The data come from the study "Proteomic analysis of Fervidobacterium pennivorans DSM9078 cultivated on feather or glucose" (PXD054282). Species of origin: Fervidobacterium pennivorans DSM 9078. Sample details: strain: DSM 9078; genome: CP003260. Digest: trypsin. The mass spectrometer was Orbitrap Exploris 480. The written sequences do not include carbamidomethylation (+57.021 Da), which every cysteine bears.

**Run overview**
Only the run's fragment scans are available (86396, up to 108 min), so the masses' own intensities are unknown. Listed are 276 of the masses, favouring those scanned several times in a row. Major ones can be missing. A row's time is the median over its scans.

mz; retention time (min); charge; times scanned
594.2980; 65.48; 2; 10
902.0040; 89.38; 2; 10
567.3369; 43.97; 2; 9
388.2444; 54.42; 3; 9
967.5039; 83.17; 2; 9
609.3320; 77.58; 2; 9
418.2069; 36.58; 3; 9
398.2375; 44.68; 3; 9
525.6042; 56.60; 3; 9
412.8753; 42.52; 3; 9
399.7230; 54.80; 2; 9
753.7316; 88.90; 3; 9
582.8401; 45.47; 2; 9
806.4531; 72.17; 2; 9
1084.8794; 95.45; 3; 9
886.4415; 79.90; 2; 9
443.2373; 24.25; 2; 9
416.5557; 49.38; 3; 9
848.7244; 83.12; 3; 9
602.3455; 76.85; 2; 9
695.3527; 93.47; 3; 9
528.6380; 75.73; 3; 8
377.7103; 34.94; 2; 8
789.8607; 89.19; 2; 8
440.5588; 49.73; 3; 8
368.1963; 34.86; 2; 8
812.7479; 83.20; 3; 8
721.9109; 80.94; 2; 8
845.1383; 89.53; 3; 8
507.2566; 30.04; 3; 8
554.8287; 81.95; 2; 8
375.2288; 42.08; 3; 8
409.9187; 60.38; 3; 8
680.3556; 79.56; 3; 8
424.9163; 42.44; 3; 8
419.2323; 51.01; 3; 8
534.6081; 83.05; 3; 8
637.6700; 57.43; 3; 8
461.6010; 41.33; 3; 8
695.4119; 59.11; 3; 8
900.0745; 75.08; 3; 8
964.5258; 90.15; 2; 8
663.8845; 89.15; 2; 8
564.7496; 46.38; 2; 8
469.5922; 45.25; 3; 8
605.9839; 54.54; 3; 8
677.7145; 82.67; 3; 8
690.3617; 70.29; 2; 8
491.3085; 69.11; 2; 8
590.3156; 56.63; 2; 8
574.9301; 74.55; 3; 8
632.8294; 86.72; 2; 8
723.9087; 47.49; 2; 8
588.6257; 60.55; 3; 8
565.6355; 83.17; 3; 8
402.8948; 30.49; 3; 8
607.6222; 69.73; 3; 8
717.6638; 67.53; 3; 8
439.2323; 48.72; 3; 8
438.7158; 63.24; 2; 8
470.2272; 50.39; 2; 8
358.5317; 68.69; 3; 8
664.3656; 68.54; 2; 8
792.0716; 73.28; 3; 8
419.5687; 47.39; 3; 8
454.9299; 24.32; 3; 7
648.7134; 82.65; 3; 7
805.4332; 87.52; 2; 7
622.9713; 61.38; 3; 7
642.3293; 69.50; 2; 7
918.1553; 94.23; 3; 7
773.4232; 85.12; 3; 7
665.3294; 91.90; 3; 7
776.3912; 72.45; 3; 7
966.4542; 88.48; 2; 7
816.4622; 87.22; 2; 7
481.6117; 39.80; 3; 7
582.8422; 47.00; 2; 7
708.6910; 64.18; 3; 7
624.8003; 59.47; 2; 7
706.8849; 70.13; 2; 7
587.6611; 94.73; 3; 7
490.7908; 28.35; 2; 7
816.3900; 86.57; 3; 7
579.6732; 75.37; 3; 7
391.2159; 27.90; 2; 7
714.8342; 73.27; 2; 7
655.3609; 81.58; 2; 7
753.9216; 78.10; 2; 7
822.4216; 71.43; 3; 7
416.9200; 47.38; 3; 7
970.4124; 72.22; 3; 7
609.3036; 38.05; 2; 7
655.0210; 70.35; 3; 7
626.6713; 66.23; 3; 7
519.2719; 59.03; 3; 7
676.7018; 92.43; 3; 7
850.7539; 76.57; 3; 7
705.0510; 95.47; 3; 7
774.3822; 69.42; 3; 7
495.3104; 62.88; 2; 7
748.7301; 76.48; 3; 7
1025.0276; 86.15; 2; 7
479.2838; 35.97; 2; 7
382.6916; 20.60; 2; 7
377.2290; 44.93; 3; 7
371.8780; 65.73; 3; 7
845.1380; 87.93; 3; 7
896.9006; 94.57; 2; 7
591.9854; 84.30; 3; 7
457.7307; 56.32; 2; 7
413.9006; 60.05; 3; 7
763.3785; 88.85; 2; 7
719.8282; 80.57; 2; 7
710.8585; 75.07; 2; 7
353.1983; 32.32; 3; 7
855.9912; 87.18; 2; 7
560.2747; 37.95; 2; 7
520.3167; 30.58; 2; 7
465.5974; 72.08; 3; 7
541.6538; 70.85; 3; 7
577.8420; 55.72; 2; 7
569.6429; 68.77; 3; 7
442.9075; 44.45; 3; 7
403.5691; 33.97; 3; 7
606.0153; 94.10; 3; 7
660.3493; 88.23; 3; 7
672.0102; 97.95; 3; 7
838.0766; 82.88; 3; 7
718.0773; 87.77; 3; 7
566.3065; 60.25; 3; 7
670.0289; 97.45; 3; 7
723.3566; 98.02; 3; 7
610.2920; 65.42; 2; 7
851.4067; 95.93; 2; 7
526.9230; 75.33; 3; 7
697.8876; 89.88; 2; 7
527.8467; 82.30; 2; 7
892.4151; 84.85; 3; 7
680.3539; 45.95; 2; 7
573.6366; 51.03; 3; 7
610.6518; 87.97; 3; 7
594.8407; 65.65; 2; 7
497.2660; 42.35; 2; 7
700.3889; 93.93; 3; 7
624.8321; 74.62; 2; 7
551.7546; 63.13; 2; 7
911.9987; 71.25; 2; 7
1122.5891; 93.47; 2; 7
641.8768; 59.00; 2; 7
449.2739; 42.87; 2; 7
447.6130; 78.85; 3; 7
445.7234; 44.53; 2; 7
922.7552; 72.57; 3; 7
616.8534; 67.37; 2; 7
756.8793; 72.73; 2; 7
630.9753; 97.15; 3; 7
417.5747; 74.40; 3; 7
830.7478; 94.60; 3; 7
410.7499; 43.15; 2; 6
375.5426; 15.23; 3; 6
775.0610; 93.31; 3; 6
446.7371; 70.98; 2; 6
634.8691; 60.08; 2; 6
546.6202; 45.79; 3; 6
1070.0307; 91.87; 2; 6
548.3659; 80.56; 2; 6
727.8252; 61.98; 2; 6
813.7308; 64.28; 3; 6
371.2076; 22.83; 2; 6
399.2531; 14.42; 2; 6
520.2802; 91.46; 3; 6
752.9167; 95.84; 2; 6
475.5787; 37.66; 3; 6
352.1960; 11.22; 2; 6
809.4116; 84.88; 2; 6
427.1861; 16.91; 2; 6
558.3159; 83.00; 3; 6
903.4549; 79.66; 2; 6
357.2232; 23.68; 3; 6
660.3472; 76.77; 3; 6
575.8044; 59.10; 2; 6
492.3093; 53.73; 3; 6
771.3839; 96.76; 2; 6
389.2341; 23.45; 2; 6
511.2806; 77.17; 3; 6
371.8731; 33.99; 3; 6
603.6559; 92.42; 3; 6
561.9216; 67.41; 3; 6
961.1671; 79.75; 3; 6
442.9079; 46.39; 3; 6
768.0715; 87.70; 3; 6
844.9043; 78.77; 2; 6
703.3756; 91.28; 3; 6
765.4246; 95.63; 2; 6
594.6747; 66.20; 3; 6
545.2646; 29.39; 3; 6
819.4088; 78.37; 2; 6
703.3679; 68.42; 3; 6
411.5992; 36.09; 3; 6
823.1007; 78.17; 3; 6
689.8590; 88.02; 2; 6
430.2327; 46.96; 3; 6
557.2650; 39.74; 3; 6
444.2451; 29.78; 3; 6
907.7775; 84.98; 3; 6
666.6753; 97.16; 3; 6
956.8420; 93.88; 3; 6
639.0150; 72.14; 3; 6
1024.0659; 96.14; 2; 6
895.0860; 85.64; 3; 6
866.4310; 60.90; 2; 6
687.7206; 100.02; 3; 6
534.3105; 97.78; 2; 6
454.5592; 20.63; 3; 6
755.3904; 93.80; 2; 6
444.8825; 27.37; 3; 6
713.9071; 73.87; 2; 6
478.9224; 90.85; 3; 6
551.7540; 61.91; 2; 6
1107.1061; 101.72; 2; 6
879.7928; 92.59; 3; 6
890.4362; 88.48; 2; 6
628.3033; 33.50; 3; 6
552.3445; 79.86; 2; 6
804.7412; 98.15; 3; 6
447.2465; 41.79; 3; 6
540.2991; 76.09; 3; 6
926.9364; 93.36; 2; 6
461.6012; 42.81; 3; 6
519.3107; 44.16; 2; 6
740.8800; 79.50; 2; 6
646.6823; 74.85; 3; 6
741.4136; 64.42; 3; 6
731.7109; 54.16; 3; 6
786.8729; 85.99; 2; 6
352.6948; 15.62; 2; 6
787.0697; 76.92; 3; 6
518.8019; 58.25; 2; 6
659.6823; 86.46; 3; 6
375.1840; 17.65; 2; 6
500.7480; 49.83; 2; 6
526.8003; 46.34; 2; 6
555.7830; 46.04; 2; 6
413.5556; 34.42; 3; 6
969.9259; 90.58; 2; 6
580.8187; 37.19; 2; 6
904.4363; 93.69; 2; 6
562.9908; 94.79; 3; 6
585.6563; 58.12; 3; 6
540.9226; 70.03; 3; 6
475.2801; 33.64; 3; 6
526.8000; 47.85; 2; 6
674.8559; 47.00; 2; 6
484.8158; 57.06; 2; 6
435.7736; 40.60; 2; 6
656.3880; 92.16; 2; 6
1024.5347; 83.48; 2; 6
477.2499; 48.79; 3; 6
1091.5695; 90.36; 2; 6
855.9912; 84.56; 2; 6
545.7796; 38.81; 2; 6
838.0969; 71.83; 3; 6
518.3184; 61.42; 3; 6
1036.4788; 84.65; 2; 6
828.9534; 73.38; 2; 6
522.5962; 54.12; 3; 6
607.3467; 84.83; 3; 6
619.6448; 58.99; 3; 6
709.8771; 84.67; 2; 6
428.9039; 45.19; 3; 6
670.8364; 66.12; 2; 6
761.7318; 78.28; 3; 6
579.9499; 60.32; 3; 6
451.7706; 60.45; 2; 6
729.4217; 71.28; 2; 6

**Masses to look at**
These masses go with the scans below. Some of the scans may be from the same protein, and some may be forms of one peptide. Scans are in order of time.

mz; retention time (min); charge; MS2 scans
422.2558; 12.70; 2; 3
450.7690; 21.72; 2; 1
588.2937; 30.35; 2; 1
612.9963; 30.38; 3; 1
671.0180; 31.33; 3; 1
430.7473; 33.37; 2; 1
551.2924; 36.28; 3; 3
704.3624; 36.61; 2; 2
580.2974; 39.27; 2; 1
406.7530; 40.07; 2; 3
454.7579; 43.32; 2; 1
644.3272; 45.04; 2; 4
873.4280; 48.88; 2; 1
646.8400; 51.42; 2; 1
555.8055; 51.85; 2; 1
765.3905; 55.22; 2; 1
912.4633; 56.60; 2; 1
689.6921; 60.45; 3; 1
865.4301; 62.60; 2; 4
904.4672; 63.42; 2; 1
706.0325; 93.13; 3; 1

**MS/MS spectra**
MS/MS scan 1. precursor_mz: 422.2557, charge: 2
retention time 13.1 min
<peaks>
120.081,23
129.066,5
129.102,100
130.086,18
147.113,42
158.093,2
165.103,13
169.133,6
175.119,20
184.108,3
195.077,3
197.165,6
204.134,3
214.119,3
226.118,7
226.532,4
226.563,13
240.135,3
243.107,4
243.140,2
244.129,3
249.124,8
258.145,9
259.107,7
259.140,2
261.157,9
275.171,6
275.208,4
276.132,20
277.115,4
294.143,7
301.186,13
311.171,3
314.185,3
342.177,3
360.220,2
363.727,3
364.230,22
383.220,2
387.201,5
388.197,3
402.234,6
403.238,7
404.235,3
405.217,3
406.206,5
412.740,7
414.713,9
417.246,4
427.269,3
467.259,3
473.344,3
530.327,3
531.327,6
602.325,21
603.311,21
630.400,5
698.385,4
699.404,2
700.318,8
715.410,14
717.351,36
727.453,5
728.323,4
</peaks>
Hits:
#1 KLAGNVNK: 0.98
Ions assigned:
129.10  y1-H2O
130.09  y1-NH3
147.11  y1
244.13  y2-NH3
261.16  y2
360.22  y3
467.26  b5-NH3
602.33  y6
698.39  y7-NH3
715.41  y7
Likely also present: NPVKTPGK [z=2] - y2 204.13, y3 301.19, b3 311.17, y4 402.23, y5 530.33

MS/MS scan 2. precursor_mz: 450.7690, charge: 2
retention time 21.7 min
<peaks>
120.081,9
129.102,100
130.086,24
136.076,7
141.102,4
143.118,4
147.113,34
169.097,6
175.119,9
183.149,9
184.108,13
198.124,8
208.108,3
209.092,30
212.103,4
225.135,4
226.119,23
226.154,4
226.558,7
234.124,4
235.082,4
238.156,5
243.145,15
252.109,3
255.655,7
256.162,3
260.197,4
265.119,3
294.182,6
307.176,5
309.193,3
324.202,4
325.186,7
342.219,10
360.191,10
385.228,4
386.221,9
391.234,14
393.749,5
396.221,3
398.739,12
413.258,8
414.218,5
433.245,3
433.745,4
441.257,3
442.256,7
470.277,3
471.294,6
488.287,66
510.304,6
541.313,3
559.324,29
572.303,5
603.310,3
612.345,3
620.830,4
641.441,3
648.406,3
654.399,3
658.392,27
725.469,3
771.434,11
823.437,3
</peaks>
Hits:
#1 NKVAPPFK: 0.99
Ions assigned:
120.08  imm. F
129.10  y1-H2O
130.09  y1-NH3
141.10  int. AP-CO
147.11  y1
169.10  int. AP
198.12  b4-H2O++
225.14  b2-H2O
226.12  b2-NH3
243.15  b2
255.66  b5++
294.18  y2
324.20  b3-H2O
325.19  b3-NH3
391.23  y3
393.75  y7++
396.22  b4-NH3
442.26  precursor-NH3++
470.28  y4-H2O
488.29  y4
510.30  b5
559.32  y5
658.39  y6

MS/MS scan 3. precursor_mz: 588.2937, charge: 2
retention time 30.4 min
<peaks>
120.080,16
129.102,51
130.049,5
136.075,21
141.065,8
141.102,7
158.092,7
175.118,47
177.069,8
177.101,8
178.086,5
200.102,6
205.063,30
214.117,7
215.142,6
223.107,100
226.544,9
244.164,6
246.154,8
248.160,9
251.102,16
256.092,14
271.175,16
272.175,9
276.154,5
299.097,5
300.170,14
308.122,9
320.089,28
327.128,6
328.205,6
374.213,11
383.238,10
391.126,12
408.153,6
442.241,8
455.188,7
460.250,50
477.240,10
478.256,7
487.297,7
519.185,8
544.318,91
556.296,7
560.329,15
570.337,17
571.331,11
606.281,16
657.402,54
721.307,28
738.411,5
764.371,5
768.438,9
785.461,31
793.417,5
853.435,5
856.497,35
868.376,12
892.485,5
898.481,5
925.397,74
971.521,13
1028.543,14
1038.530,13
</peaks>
Hits:
#1 M[+15.9949]GDAQIGLQAR: 0.99
Ions assigned:
141.07  b2-CH4SO
158.09  y1-NH3
175.12  y1
177.07  a2
205.06  b2
246.15  y2
256.09  b3-CH4SO
320.09  b3
327.13  b4-CH4SO
374.21  y3
391.13  b4
455.19  b5-CH4SO
487.30  y4
519.19  b5
544.32  y5
556.30  precursor-CH4SO++
657.40  y6
768.44  y7-NH3
785.46  y7
856.50  y8
971.52  y9
1028.54  y10

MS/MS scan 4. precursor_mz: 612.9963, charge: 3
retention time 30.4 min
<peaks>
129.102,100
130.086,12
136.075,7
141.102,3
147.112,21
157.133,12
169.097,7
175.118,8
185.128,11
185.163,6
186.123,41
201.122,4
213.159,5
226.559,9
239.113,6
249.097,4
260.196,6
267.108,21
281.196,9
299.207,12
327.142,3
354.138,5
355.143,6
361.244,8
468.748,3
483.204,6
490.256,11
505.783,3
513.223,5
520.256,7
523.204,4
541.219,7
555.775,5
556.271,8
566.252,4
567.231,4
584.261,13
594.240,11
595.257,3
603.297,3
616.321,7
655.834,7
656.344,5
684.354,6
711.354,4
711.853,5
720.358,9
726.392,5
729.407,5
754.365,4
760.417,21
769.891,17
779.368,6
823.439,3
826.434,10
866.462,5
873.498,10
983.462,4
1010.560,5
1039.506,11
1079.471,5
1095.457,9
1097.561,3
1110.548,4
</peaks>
Hits:
#1 GKIVEGNEHIGNEVTIK: 0.99
Ions assigned:
129.10  y1-H2O
130.09  y1-NH3
141.10  b3-H2O++
147.11  y1
169.10  b2-NH3
186.12  b2
260.20  y2
281.20  b3-H2O
299.21  b3
361.24  y3
505.78  y9++
655.83  y12++
711.35  y13-H2O++
711.85  y13-H2O++ M+1
720.36  y13++
760.42  y7
769.89  y14++
826.43  y15++
873.50  y8
1010.56  y9

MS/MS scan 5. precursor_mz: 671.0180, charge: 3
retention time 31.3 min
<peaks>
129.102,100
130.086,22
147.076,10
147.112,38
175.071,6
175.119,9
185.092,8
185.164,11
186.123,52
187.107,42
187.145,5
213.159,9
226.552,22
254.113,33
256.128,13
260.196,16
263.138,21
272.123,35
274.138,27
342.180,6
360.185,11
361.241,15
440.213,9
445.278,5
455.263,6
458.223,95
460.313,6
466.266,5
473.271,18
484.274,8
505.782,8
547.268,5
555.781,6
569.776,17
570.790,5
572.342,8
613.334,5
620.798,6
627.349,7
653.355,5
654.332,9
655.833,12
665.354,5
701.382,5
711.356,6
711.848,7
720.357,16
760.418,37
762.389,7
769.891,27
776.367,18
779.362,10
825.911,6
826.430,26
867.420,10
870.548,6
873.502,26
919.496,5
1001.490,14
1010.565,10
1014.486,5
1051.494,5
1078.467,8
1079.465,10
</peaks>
Compared with scan 4, this peptide measures about 174.07 Da heavier. Shared peaks include scan 4's y7, y8, y9, y9++, y12++, y13++, y14++ and y15++. Moved by the same mass: scan 4's b2 to 360.19 (b4 here), b3 to 473.27 (b5 here).
Hits:
#1 SSGKIVEGNEHIGNEVTIK: 0.99
Ions assigned:
129.10  y1-H2O
130.09  y1-NH3
147.08  a2
147.11  y1
175.07  b2
185.16  int. IV-CO
186.12  int. GK
213.16  int. IV
260.20  y2
342.18  b4-H2O
360.19  b4
361.24  y3
445.28  a5
455.26  b5-H2O
460.31  y4
473.27  b5
505.78  y9++
569.78  b11++
572.34  b6
655.83  y12++
701.38  b7
711.36  y13-H2O++
711.85  b14++
720.36  y13++
760.42  y7
769.89  y14++
776.37  b15++
825.91  b16++
826.43  y15++
867.42  b17-H2O++
873.50  y8
1001.49  b10
1010.57  y9

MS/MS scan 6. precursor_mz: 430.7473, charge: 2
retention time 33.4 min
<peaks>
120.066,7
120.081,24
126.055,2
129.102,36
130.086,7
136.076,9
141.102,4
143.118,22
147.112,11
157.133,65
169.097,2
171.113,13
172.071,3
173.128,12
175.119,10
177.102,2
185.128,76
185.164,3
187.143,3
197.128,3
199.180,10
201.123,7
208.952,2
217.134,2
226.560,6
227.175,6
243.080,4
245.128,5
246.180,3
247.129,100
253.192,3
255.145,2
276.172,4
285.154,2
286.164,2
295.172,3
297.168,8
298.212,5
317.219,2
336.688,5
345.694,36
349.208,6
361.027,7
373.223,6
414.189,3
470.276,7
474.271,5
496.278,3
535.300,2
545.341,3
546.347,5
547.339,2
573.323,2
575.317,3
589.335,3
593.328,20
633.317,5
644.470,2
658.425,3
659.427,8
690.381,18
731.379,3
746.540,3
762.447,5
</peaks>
Hits:
#1 VAPPFKTT: 0.98
Ions assigned:
120.07  y1
120.08  imm. F
143.12  a2
171.11  b2
297.17  y5++
336.69  y6-H2O++
345.69  y6++
349.21  y3
373.22  int. PFK
470.28  int. PPFK
474.27  int. PFKT
496.28  y4
575.32  y5-H2O
593.33  y5
690.38  y6

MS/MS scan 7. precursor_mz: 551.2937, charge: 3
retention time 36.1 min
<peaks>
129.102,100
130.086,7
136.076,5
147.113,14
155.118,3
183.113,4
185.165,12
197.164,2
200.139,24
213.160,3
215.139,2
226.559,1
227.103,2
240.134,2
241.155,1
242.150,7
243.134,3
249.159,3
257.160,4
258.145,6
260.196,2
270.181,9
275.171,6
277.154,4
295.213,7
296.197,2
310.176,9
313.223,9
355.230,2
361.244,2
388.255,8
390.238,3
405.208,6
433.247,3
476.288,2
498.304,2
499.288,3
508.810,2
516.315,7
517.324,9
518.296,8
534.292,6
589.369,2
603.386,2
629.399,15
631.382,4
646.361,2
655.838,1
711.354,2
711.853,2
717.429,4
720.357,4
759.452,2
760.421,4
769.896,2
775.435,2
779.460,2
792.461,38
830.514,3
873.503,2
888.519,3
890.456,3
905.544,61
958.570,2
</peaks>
Against scan 4, the neutral mass is about 185.11 Da lighter. The peaks in common include that scan's y1, y2, y3, y7, y8, y12++, y13++ and y14++.
Hits:
#1 IVEGNEHIGNEVTIK: 0.90
Ions assigned:
129.10  y1-H2O
130.09  y1-NH3
147.11  y1
185.17  a2
213.16  b2
260.20  y2
361.24  y3
655.84  y12++
711.35  y13-H2O++
711.85  y13-NH3++
720.36  y13++
760.42  y7
769.90  y14++
873.50  y8

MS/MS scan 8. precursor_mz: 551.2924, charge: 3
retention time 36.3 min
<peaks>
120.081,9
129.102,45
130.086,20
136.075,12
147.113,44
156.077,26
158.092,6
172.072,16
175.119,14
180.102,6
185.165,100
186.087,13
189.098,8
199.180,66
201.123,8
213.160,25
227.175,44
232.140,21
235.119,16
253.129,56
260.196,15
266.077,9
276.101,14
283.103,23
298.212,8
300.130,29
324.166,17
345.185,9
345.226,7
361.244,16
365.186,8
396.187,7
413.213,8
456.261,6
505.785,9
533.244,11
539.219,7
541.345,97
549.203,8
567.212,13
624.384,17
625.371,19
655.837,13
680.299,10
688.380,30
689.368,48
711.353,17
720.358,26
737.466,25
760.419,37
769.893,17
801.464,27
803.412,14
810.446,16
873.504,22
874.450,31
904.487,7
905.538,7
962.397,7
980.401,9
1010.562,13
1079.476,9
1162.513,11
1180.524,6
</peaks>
The same precursor as scan 7 and at about the same time. Shared peaks include scan 7's y1, y2, y3, y7, y8, y12++, y13++ and y14++.
Hits:
#1 IVEGNEHIGNEVTIK: 0.99
Ions assigned:
129.10  y1-H2O
130.09  y1-NH3
147.11  y1
185.17  a2
213.16  b2
260.20  y2
361.24  y3
505.79  y9++
655.84  y12++
711.35  y13-H2O++
720.36  y13++
760.42  y7
769.89  y14++
873.50  y8
1010.56  y9
Likely also present: LLANPNIM[+15.9949]AK [z=2] - b2 227.18, b3 298.21, y3 365.19, y6 689.37, y7 803.41, y8 874.45

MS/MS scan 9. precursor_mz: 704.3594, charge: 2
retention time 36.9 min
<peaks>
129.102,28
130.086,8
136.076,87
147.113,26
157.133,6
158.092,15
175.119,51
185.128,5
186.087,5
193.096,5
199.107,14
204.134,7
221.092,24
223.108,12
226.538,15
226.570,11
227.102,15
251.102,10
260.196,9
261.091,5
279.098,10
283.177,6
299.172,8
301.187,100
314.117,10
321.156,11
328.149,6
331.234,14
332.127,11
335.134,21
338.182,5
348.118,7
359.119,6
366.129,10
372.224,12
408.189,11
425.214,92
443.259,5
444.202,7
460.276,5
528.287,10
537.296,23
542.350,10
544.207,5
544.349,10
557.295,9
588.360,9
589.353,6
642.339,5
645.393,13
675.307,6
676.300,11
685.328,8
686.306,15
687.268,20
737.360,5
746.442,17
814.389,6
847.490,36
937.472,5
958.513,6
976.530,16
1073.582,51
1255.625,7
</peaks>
Hits:
#1 YGNPETTTGGVALK: 0.99
Ions assigned:
129.10  y1-H2O
130.09  y1-NH3
136.08  imm. Y
147.11  y1
193.10  a2
221.09  b2
260.20  y2
328.15  int. PET
331.23  y3
335.13  b3
528.29  y11-H2O++
537.30  y11++
544.21  b5-NH3
544.35  y6
645.39  y7
746.44  y8
847.49  y9
958.51  y10-H2O
976.53  y10
1073.58  y11

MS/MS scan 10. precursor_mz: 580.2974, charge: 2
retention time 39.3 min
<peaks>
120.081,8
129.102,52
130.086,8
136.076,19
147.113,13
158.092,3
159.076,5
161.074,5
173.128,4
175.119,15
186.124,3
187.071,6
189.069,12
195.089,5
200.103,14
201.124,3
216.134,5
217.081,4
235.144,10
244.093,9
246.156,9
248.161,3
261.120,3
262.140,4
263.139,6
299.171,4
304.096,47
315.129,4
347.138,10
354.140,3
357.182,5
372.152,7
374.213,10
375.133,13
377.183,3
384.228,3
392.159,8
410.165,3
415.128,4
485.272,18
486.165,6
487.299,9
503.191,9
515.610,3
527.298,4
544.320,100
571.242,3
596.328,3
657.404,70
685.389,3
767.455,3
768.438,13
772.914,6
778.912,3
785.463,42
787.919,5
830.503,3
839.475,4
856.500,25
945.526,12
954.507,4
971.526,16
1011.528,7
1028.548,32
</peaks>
Relative to scan 3, the neutral mass is about 15.99 Da lighter. Recurring here: that scan's y3, y4, y5, y6, y7, y8, y9 and y10. Moved by the same mass: scan 3's b2 to 189.07, b3 to 304.10, b4 to 375.13, b5 to 503.19.
Hits:
#1 MGDAQIGLQAR: 0.99
Ions assigned:
158.09  y1-NH3
159.08  int. DA-CO
161.07  a2
175.12  y1
187.07  int. DA
189.07  b2
200.10  int. AQ
244.09  int. GDA
246.16  y2
299.17  int. QIG
304.10  b3
315.13  int. DAQ
347.14  a4
372.15  int. GDAQ
374.21  y3
375.13  b4
486.17  b5-NH3
487.30  y4
503.19  b5
527.30  y5-NH3
544.32  y5
657.40  y6
768.44  y7-NH3
785.46  y7
839.48  y8-NH3
856.50  y8
954.51  y9-NH3
971.53  y9
1011.53  y10-NH3
1028.55  y10

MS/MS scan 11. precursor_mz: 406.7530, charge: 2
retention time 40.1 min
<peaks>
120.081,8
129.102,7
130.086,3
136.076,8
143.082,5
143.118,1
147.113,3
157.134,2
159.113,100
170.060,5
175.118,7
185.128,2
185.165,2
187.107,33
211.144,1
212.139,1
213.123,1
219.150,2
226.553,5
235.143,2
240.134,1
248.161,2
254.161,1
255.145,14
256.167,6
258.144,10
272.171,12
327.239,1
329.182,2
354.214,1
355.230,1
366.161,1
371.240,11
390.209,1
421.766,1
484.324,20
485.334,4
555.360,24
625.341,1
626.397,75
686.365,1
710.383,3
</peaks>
Hits:
#1 SVAALVPR: 0.99
Ions assigned:
143.08  int. AA
157.13  int. AL-CO
159.11  a2
175.12  y1
185.13  int. AL
187.11  b2
240.13  b3-H2O
254.16  y2-H2O
255.15  y2-NH3
256.17  int. AAL
258.14  b3
272.17  y2
329.18  b4
354.21  y3-NH3
355.23  int. VAAL
371.24  y3
484.32  y4
555.36  y5
626.40  y6

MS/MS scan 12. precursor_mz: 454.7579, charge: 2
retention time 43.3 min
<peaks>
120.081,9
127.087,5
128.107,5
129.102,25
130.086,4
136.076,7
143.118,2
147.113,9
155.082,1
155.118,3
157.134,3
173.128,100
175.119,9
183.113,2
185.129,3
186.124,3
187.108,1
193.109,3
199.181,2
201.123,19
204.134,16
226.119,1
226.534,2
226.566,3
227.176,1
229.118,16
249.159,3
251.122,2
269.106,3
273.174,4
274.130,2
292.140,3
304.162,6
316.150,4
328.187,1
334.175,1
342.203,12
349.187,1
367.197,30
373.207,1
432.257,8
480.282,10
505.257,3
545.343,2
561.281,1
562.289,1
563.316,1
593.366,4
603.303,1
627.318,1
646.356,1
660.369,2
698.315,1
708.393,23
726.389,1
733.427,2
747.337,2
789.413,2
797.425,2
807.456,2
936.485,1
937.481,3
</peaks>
Hits:
#1 TVDIIYGK: 0.99
Ions assigned:
129.10  y1-H2O
130.09  y1-NH3
136.08  imm. Y
147.11  y1
173.13  a2
183.11  b2-H2O
186.12  y2-H2O
187.11  y2-NH3
199.18  int. II-CO
201.12  b2
204.13  y2
227.18  int. II
229.12  int. DI
316.15  b3
328.19  int. VDI
334.18  int. IYG
342.20  int. DII
349.19  y3-H2O
367.20  y3
480.28  y4
593.37  y5
708.39  y6
807.46  y7

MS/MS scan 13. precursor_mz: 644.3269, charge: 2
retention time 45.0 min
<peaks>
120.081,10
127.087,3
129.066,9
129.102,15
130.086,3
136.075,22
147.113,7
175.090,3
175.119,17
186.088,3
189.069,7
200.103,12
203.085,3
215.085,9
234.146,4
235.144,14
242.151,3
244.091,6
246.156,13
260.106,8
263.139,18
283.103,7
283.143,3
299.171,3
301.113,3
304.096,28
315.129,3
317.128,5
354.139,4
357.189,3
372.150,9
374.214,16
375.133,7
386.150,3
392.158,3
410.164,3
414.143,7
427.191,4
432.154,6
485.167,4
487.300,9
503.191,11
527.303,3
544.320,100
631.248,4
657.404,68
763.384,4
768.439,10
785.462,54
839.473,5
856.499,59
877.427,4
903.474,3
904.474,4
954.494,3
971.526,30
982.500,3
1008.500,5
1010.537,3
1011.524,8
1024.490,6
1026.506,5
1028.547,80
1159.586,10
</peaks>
Compared with scan 10, this peptide measures about 128.06 Da heavier. The peaks in common include scan 10's y3, y4, y5, y6, y7, y8, y9 and y10. Shifted by that mass: that scan's b2 to 317.13 (b4 here), b3 to 432.15 (b5 here), b4 to 503.19 (b6 here), b5 to 631.25 (b7 here).
Hits:
#1 GAMGDAQIGLQAR: 0.99
Ions assigned:
129.07  b2
175.09  int. AM-CO
175.12  y1
189.07  int. MG
200.10  int. AQ
203.09  int. AM
242.15  int. QI
244.09  int. GDA
246.16  y2
260.11  b3
299.17  int. QIG
304.10  int. MGD
315.13  int. DAQ
317.13  b4
357.19  y3-NH3
372.15  int. GDAQ
374.21  y3
375.13  int. AMGD
414.14  b5-H2O
432.15  b5
487.30  y4
503.19  b6
544.32  y5
631.25  b7
657.40  y6
768.44  y7-NH3
785.46  y7
839.47  y8-NH3
856.50  y8
954.49  y9-NH3
971.53  y9
1010.54  y10-H2O
1011.52  y10-NH3
1024.49  b11-H2O
1028.55  y10
1159.59  y11

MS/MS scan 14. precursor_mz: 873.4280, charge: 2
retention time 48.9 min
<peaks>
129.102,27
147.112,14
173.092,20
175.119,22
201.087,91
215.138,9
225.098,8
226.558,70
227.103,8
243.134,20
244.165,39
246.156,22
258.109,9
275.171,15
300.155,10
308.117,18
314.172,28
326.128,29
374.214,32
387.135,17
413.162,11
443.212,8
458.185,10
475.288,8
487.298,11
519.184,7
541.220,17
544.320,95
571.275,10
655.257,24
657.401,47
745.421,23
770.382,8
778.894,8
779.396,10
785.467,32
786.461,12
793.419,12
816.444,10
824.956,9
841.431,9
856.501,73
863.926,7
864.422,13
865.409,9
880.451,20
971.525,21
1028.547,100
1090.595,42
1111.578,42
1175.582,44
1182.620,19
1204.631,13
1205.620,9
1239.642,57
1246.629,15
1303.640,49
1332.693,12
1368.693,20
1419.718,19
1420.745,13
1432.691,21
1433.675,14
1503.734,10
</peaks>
Relative to scan 3, this peptide measures about 570.27 Da heavier. Shared peaks include scan 3's y3, y4, y5, y6, y7, y8, y9 and y10.
Hits:
#1 AEIEGAM[+15.9949]GDAQIGLQAR: 0.99
Ions assigned:
173.09  a2
175.12  y1
201.09  b2
215.14  int. EI-CO
243.13  int. EI
246.16  y2
258.11  int. EGA
300.16  int. IEG
314.17  b3
374.21  y3
443.21  b4
487.30  y4
544.32  y5
571.28  b6
657.40  y6
785.47  y7
841.43  precursor-CH4SO++
856.50  y8
864.42  precursor-H2O++
971.53  y9
1028.55  y10
1111.58  y11-CH4SO
1175.58  y11
1182.62  y12-CH4SO
1239.64  y13-CH4SO
1246.63  y12
1303.64  y13
1368.69  y14-CH4SO
1432.69  y14

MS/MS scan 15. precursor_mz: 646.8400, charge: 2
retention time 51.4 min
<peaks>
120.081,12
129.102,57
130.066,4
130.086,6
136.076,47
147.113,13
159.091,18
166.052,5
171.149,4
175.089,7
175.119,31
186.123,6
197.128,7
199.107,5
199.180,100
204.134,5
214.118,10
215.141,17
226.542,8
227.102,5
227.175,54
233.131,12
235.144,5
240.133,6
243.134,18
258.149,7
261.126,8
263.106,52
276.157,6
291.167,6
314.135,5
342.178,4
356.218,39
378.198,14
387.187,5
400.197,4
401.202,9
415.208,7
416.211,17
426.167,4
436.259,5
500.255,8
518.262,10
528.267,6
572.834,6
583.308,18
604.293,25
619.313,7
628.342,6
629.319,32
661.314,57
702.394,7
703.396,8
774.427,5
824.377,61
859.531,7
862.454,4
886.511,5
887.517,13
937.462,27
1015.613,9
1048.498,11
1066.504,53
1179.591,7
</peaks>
Hits:
#1 IIEIYGPESSGK: 0.99
Ions assigned:
129.10  y1-H2O
130.09  y1-NH3
136.08  imm. Y
147.11  y1
186.12  y2-H2O
199.11  int. PE-CO
199.18  a2
204.13  y2
215.14  int. IE-CO
227.10  int. PE
227.18  b2
243.13  int. IE
291.17  y3
314.14  int. PES
356.22  b3
378.20  y4
604.29  y6
661.31  y7
824.38  y8
937.46  y9
1048.50  y10-H2O
1066.50  y10
1179.59  y11

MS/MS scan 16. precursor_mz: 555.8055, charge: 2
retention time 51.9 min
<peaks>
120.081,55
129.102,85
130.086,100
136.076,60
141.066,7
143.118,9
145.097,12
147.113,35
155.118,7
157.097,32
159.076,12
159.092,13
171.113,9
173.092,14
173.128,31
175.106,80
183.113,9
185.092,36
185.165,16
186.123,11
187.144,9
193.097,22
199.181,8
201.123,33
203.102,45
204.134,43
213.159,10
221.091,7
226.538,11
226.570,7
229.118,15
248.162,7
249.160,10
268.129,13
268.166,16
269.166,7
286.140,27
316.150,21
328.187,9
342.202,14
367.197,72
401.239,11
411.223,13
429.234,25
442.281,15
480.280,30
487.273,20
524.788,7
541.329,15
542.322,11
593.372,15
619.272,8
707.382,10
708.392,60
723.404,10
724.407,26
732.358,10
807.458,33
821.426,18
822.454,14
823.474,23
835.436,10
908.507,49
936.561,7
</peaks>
Relative to scan 12, the neutral mass is about 202.10 Da heavier. Shared peaks include scan 12's y1, y2, y3, y4, y6 and y7.
Hits:
#1 TTTVDIIYGK: 0.99
Ions assigned:
129.10  y1-H2O
130.09  y1-NH3
136.08  imm. Y
147.11  y1
173.13  int. TV-CO
175.11  a2
183.11  int. TV-H2O
185.09  b2-H2O
186.12  y2-H2O
193.10  int. YG-CO
201.12  int. TV
203.10  b2
204.13  y2
221.09  int. YG
229.12  int. DI
286.14  b3-H2O
316.15  int. TVD
328.19  int. VDI
342.20  int. DII
367.20  y3
429.23  int. TVDI
480.28  y4
708.39  y6
807.46  y7
908.51  y8
Likely also present: KVM[+15.9949]EDILNAFREGK [z=3] - b5 619.27, y6 707.38, b6 732.36, y7 821.43

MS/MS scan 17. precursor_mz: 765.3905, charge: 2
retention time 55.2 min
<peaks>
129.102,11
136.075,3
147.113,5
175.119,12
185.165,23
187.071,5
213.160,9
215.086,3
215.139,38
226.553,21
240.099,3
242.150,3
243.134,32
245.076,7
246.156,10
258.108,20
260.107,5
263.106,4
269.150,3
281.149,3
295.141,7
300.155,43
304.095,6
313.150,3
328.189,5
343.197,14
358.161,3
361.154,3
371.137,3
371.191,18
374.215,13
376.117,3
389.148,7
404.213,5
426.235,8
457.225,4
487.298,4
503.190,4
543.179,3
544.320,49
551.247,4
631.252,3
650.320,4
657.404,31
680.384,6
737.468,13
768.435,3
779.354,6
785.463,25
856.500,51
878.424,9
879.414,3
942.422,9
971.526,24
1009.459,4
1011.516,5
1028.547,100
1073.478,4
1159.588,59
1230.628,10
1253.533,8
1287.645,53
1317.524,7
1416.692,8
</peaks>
Compared with scan 13, this peptide measures about 242.13 Da heavier. Shared peaks include scan 13's y4, y5, y6, y7, y8, y9, y10 and y11. Shifted by that mass: that scan's b2 to 371.19 (b4 here).
Hits:
#1 IEGAMGDAQIGLQAR: 0.99
Ions assigned:
175.12  y1
187.07  int. EG
215.14  a2
240.10  int. EGA-H2O
242.15  int. QI
243.13  b2
246.16  y2
258.11  int. EGA
260.11  int. GAM
300.16  b3
304.10  int. MGD
343.20  a4
371.19  b4
374.22  y3
389.15  int. EGAM
487.30  y4
544.32  y5
657.40  y6
768.44  y7-NH3
785.46  y7
856.50  y8
971.53  y9
1011.52  y10-NH3
1028.55  y10
1159.59  y11
1230.63  y12
1287.65  y13
1416.69  y14

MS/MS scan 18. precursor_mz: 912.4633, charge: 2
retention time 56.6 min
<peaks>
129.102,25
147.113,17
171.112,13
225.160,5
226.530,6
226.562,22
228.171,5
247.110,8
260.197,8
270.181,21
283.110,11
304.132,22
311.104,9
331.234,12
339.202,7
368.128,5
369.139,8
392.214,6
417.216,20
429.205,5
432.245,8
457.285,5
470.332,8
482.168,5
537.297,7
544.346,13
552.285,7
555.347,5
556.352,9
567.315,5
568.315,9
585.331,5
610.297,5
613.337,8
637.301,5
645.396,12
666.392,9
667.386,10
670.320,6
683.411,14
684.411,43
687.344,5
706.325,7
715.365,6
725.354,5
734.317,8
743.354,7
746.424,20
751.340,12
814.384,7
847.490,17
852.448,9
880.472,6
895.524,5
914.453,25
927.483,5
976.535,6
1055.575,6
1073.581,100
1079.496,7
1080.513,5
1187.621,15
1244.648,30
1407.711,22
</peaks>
Relative to scan 9, this peptide measures about 416.21 Da heavier. The peaks in common include that scan's y2, y3, y6, y7, y9, y10, y11 and y11++. Moved by the same mass: scan 9's b2 to 637.30 (b6 here), b3 to 751.34 (b7 here).
Hits:
#1 IGVM[+15.9949]YGNPETTTGGVALK: 0.99
Ions assigned:
129.10  y1-H2O
147.11  y1
171.11  b2
247.11  int. VM[+15.9949]
260.20  y2
270.18  b3
283.11  int. M[+15.9949]Y-CO
304.13  int. GVM[+15.9949]
311.10  int. M[+15.9949]Y
331.23  y3
368.13  int. M[+15.9949]YG
417.22  b4
482.17  int. M[+15.9949]YGN
537.30  y11++
544.35  y6
637.30  b6
645.40  y7
687.34  b7-CH4SO
734.32  b7-NH3
751.34  b7
847.49  y9
976.54  y10
1055.58  y11-H2O
1073.58  y11
1187.62  y12
1244.65  y13
1407.71  y14

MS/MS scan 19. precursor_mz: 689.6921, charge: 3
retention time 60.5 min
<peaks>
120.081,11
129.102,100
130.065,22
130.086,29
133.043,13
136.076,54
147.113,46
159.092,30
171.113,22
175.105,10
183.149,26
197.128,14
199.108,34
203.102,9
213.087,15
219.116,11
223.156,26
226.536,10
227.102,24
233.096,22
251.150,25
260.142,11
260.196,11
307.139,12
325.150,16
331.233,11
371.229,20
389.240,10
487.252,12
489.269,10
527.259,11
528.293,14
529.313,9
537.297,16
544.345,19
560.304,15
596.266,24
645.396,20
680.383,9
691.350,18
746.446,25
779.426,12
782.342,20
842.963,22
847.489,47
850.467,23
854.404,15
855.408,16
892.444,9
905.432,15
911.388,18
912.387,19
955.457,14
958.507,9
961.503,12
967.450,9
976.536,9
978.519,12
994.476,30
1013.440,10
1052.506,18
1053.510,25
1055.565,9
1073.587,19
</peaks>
Relative to scan 9, the neutral mass is about 659.35 Da heavier. Shared peaks include scan 9's y3, y6, y7, y8, y9, y10, y11 and y11++. Shifted by that mass: scan 9's b3 to 994.48 (b9 here).
Hits:
#1 MKIGVMYGNPETTTGGVALK: 0.99
Ions assigned:
129.10  y1-H2O
130.09  y1-NH3
136.08  imm. Y
147.11  y1
260.14  b2
260.20  y2
331.23  y3
528.29  y11-H2O++
529.31  b5
537.30  y11++
544.35  y6
645.40  y7
746.45  y8
847.49  y9
958.51  y10-H2O
976.54  y10
994.48  b9
1055.57  y11-H2O
1073.59  y11
Likely also present: HISEEWETPTYMAAEAAK [z=3] - b2 251.15, y5 489.27, y6 560.30, b5 596.27, b6 782.34, y8 854.40, b7 911.39, y9 955.46, y10 1052.51

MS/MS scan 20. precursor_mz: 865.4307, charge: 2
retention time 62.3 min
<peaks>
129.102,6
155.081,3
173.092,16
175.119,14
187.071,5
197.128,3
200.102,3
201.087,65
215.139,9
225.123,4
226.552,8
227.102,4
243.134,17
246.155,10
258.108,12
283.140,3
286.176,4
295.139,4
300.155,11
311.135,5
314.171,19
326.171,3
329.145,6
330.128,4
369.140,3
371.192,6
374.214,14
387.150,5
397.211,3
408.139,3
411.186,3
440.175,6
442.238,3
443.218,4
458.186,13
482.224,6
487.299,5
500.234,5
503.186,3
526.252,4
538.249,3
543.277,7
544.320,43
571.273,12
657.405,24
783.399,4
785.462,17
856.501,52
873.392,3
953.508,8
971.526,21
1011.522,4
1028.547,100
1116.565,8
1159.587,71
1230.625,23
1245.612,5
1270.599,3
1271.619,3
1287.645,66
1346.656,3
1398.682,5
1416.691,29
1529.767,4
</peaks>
Relative to scan 14, the neutral mass is about 15.99 Da lighter. The peaks in common include scan 14's y3, y4, y5, y6, y7, y8, y9 and y10. Moved by the same mass: that scan's y11 to 1159.59, y12 to 1230.63, y13 to 1287.65, y14 to 1416.69.
Hits:
#1 AEIEGAMGDAQIGLQAR: 0.99
Ions assigned:
173.09  a2
175.12  y1
187.07  int. EG
200.10  int. AQ
201.09  b2
215.14  int. EI-CO
225.12  int. EI-H2O
243.13  int. EI
246.16  y2
258.11  int. EGA
286.18  a3
300.16  int. IEG
314.17  b3
371.19  int. IEGA
374.21  y3
482.22  b5-H2O
487.30  y4
500.23  b5
543.28  a6
544.32  y5
571.27  b6
657.41  y6
785.46  y7
856.50  y8
953.51  y9-H2O
971.53  y9
1011.52  y10-NH3
1028.55  y10
1159.59  y11
1230.63  y12
1287.65  y13
1398.68  y14-H2O
1416.69  y14
1529.77  y15

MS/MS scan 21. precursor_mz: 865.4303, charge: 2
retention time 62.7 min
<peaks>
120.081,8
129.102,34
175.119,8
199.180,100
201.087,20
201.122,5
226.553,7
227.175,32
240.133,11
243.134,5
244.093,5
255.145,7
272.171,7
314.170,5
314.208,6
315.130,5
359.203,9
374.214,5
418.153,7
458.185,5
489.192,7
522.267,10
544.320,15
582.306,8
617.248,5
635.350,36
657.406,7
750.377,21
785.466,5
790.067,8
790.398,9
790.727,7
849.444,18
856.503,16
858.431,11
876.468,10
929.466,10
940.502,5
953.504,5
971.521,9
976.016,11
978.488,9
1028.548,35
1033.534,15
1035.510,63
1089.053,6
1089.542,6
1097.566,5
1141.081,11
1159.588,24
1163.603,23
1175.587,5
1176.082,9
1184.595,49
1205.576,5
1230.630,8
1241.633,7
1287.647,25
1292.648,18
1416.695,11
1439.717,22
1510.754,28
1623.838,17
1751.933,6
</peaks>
Same precursor as scan 20 and at about the same time. Recurring here: scan 20's y7, y8, y9, y10, y11, y12, y13 and y14.
Hits:
#1 AEIEGAMGDAQIGLQAR: 0.99
Ions assigned:
175.12  y1
201.09  b2
244.09  int. GDA
314.17  b3
315.13  int. DAQ
374.21  y3
544.32  y5
657.41  y6
785.47  y7
856.50  y8
971.52  y9
1028.55  y10
1159.59  y11
1230.63  y12
1287.65  y13
1416.70  y14
Likely also present: IISSQDAQKLAFEKGEVDIYSPR [z=3] - b2 227.18, y2 272.17, b3 314.21, y3 359.20, y4 522.27, y5 635.35, y6 750.38, y7 849.44, y8 978.49, y9 1035.51, y10 1163.60, y11 1292.65, y12 1439.72, y13 1510.75, y14 1623.84, y15 1751.93

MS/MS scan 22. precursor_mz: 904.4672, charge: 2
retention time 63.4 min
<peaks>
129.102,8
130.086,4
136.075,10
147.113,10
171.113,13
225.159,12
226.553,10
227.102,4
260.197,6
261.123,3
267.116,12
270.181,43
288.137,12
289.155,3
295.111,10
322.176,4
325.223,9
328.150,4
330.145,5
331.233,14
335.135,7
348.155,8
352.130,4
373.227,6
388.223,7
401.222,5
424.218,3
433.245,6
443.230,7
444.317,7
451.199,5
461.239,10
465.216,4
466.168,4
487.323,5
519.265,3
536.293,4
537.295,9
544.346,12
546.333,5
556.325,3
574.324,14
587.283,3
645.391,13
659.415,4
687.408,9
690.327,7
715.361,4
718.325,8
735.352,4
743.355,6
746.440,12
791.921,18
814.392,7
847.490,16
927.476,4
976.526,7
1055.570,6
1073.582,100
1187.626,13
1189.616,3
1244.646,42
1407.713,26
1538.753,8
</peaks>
Compared with scan 18, the neutral mass is about 15.99 Da lighter. Recurring here: that scan's y7, y9, y10, y11, y11++, y12, y13 and y14. Moved by the same mass: that scan's b4 to 401.22, b7 to 735.35.
Hits:
#1 IGVMYGNPETTTGGVALK: 0.99
Ions assigned:
129.10  y1-H2O
130.09  y1-NH3
136.08  imm. Y
147.11  y1
171.11  b2
227.10  int. PE
260.20  y2
267.12  int. MY-CO
270.18  b3
288.14  int. GVM
295.11  int. MY
328.15  int. PET
331.23  y3
335.14  int. YGN
352.13  int. MYG
373.23  a4
401.22  b4
451.20  int. GVMY
487.32  y5
537.30  y11++
544.35  y6
645.39  y7
718.33  b7-NH3
735.35  b7
746.44  y8
814.39  b8-H2O
847.49  y9
976.53  y10
1055.57  y11-H2O
1073.58  y11
1187.63  y12
1244.65  y13
1407.71  y14
1538.75  y15

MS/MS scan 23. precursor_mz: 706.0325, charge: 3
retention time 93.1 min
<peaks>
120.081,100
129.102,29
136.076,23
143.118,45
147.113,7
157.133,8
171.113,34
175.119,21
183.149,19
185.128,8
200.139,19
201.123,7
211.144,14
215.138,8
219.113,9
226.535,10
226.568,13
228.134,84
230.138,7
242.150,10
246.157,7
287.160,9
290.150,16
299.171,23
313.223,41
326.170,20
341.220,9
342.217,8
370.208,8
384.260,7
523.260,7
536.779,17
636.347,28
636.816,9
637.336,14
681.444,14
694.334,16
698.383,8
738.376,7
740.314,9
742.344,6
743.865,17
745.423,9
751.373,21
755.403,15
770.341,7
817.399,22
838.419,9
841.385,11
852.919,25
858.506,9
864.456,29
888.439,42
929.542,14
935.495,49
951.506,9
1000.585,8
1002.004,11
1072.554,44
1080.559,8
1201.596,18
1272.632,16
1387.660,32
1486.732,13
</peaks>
Hits:
#1 LGGIAAFVDAEHALDLNYAR: 0.99
Ions assigned:
120.08  imm. F
136.08  imm. Y
143.12  a2
157.13  int. IA-CO
171.11  b2
175.12  y1
185.13  int. IA
200.14  a3
219.11  int. AF
228.13  b3
242.15  int. GIA
246.16  y2
290.15  int. AAF
299.17  int. GGIA
313.22  a4
341.22  b4
523.26  y4
536.78  y9++
636.35  y5
636.82  y11++
694.33  y12++
743.87  y13++
751.37  y6
817.40  y14++
852.92  y15++
864.46  y7
888.44  y16++
935.50  y8
1002.00  y19++
1072.55  y9
1201.60  y10
1272.63  y11
1387.66  y12
1486.73  y13

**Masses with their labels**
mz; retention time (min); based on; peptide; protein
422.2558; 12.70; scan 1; KLAGNVNK; recA
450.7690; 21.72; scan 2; NKVAPPFK; recA
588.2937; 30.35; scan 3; M[+15.9949]GDAQIGLQAR; recA
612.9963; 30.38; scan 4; GKIVEGNEHIGNEVTIK; recA
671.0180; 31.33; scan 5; SSGKIVEGNEHIGNEVTIK; recA
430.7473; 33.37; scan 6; VAPPFKTT; recA
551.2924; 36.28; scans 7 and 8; IVEGNEHIGNEVTIK; recA
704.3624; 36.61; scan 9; YGNPETTTGGVALK; recA
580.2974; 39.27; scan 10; MGDAQIGLQAR; recA
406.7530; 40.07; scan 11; SVAALVPR; recA
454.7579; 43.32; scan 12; TVDIIYGK; recA
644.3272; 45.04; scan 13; GAMGDAQIGLQAR; recA
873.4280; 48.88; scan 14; AEIEGAM[+15.9949]GDAQIGLQAR; recA
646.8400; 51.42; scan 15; IIEIYGPESSGK; recA
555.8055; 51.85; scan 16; TTTVDIIYGK; recA
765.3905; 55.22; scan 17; IEGAMGDAQIGLQAR; recA
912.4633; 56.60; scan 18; IGVM[+15.9949]YGNPETTTGGVALK; recA
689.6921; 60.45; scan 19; MKIGVMYGNPETTTGGVALK; recA
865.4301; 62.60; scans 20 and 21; AEIEGAMGDAQIGLQAR; recA
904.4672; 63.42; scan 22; IGVMYGNPETTTGGVALK; recA
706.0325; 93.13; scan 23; LGGIAAFVDAEHALDLNYAR; recA

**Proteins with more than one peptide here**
- Scans 1, 2, 3, 4, 5, 6, 7, 8, 9, 10, 11, 12, 13, 14, 15, 16, 17, 18, 19, 20, 21, 22 and 23: 18 peptides of Protein RecA (recA, H9UDW4). These scans cover residues 62-73, 87-106, 146-170, 178-185, 198-217, 228-246 and 250-267 of its 356 residues.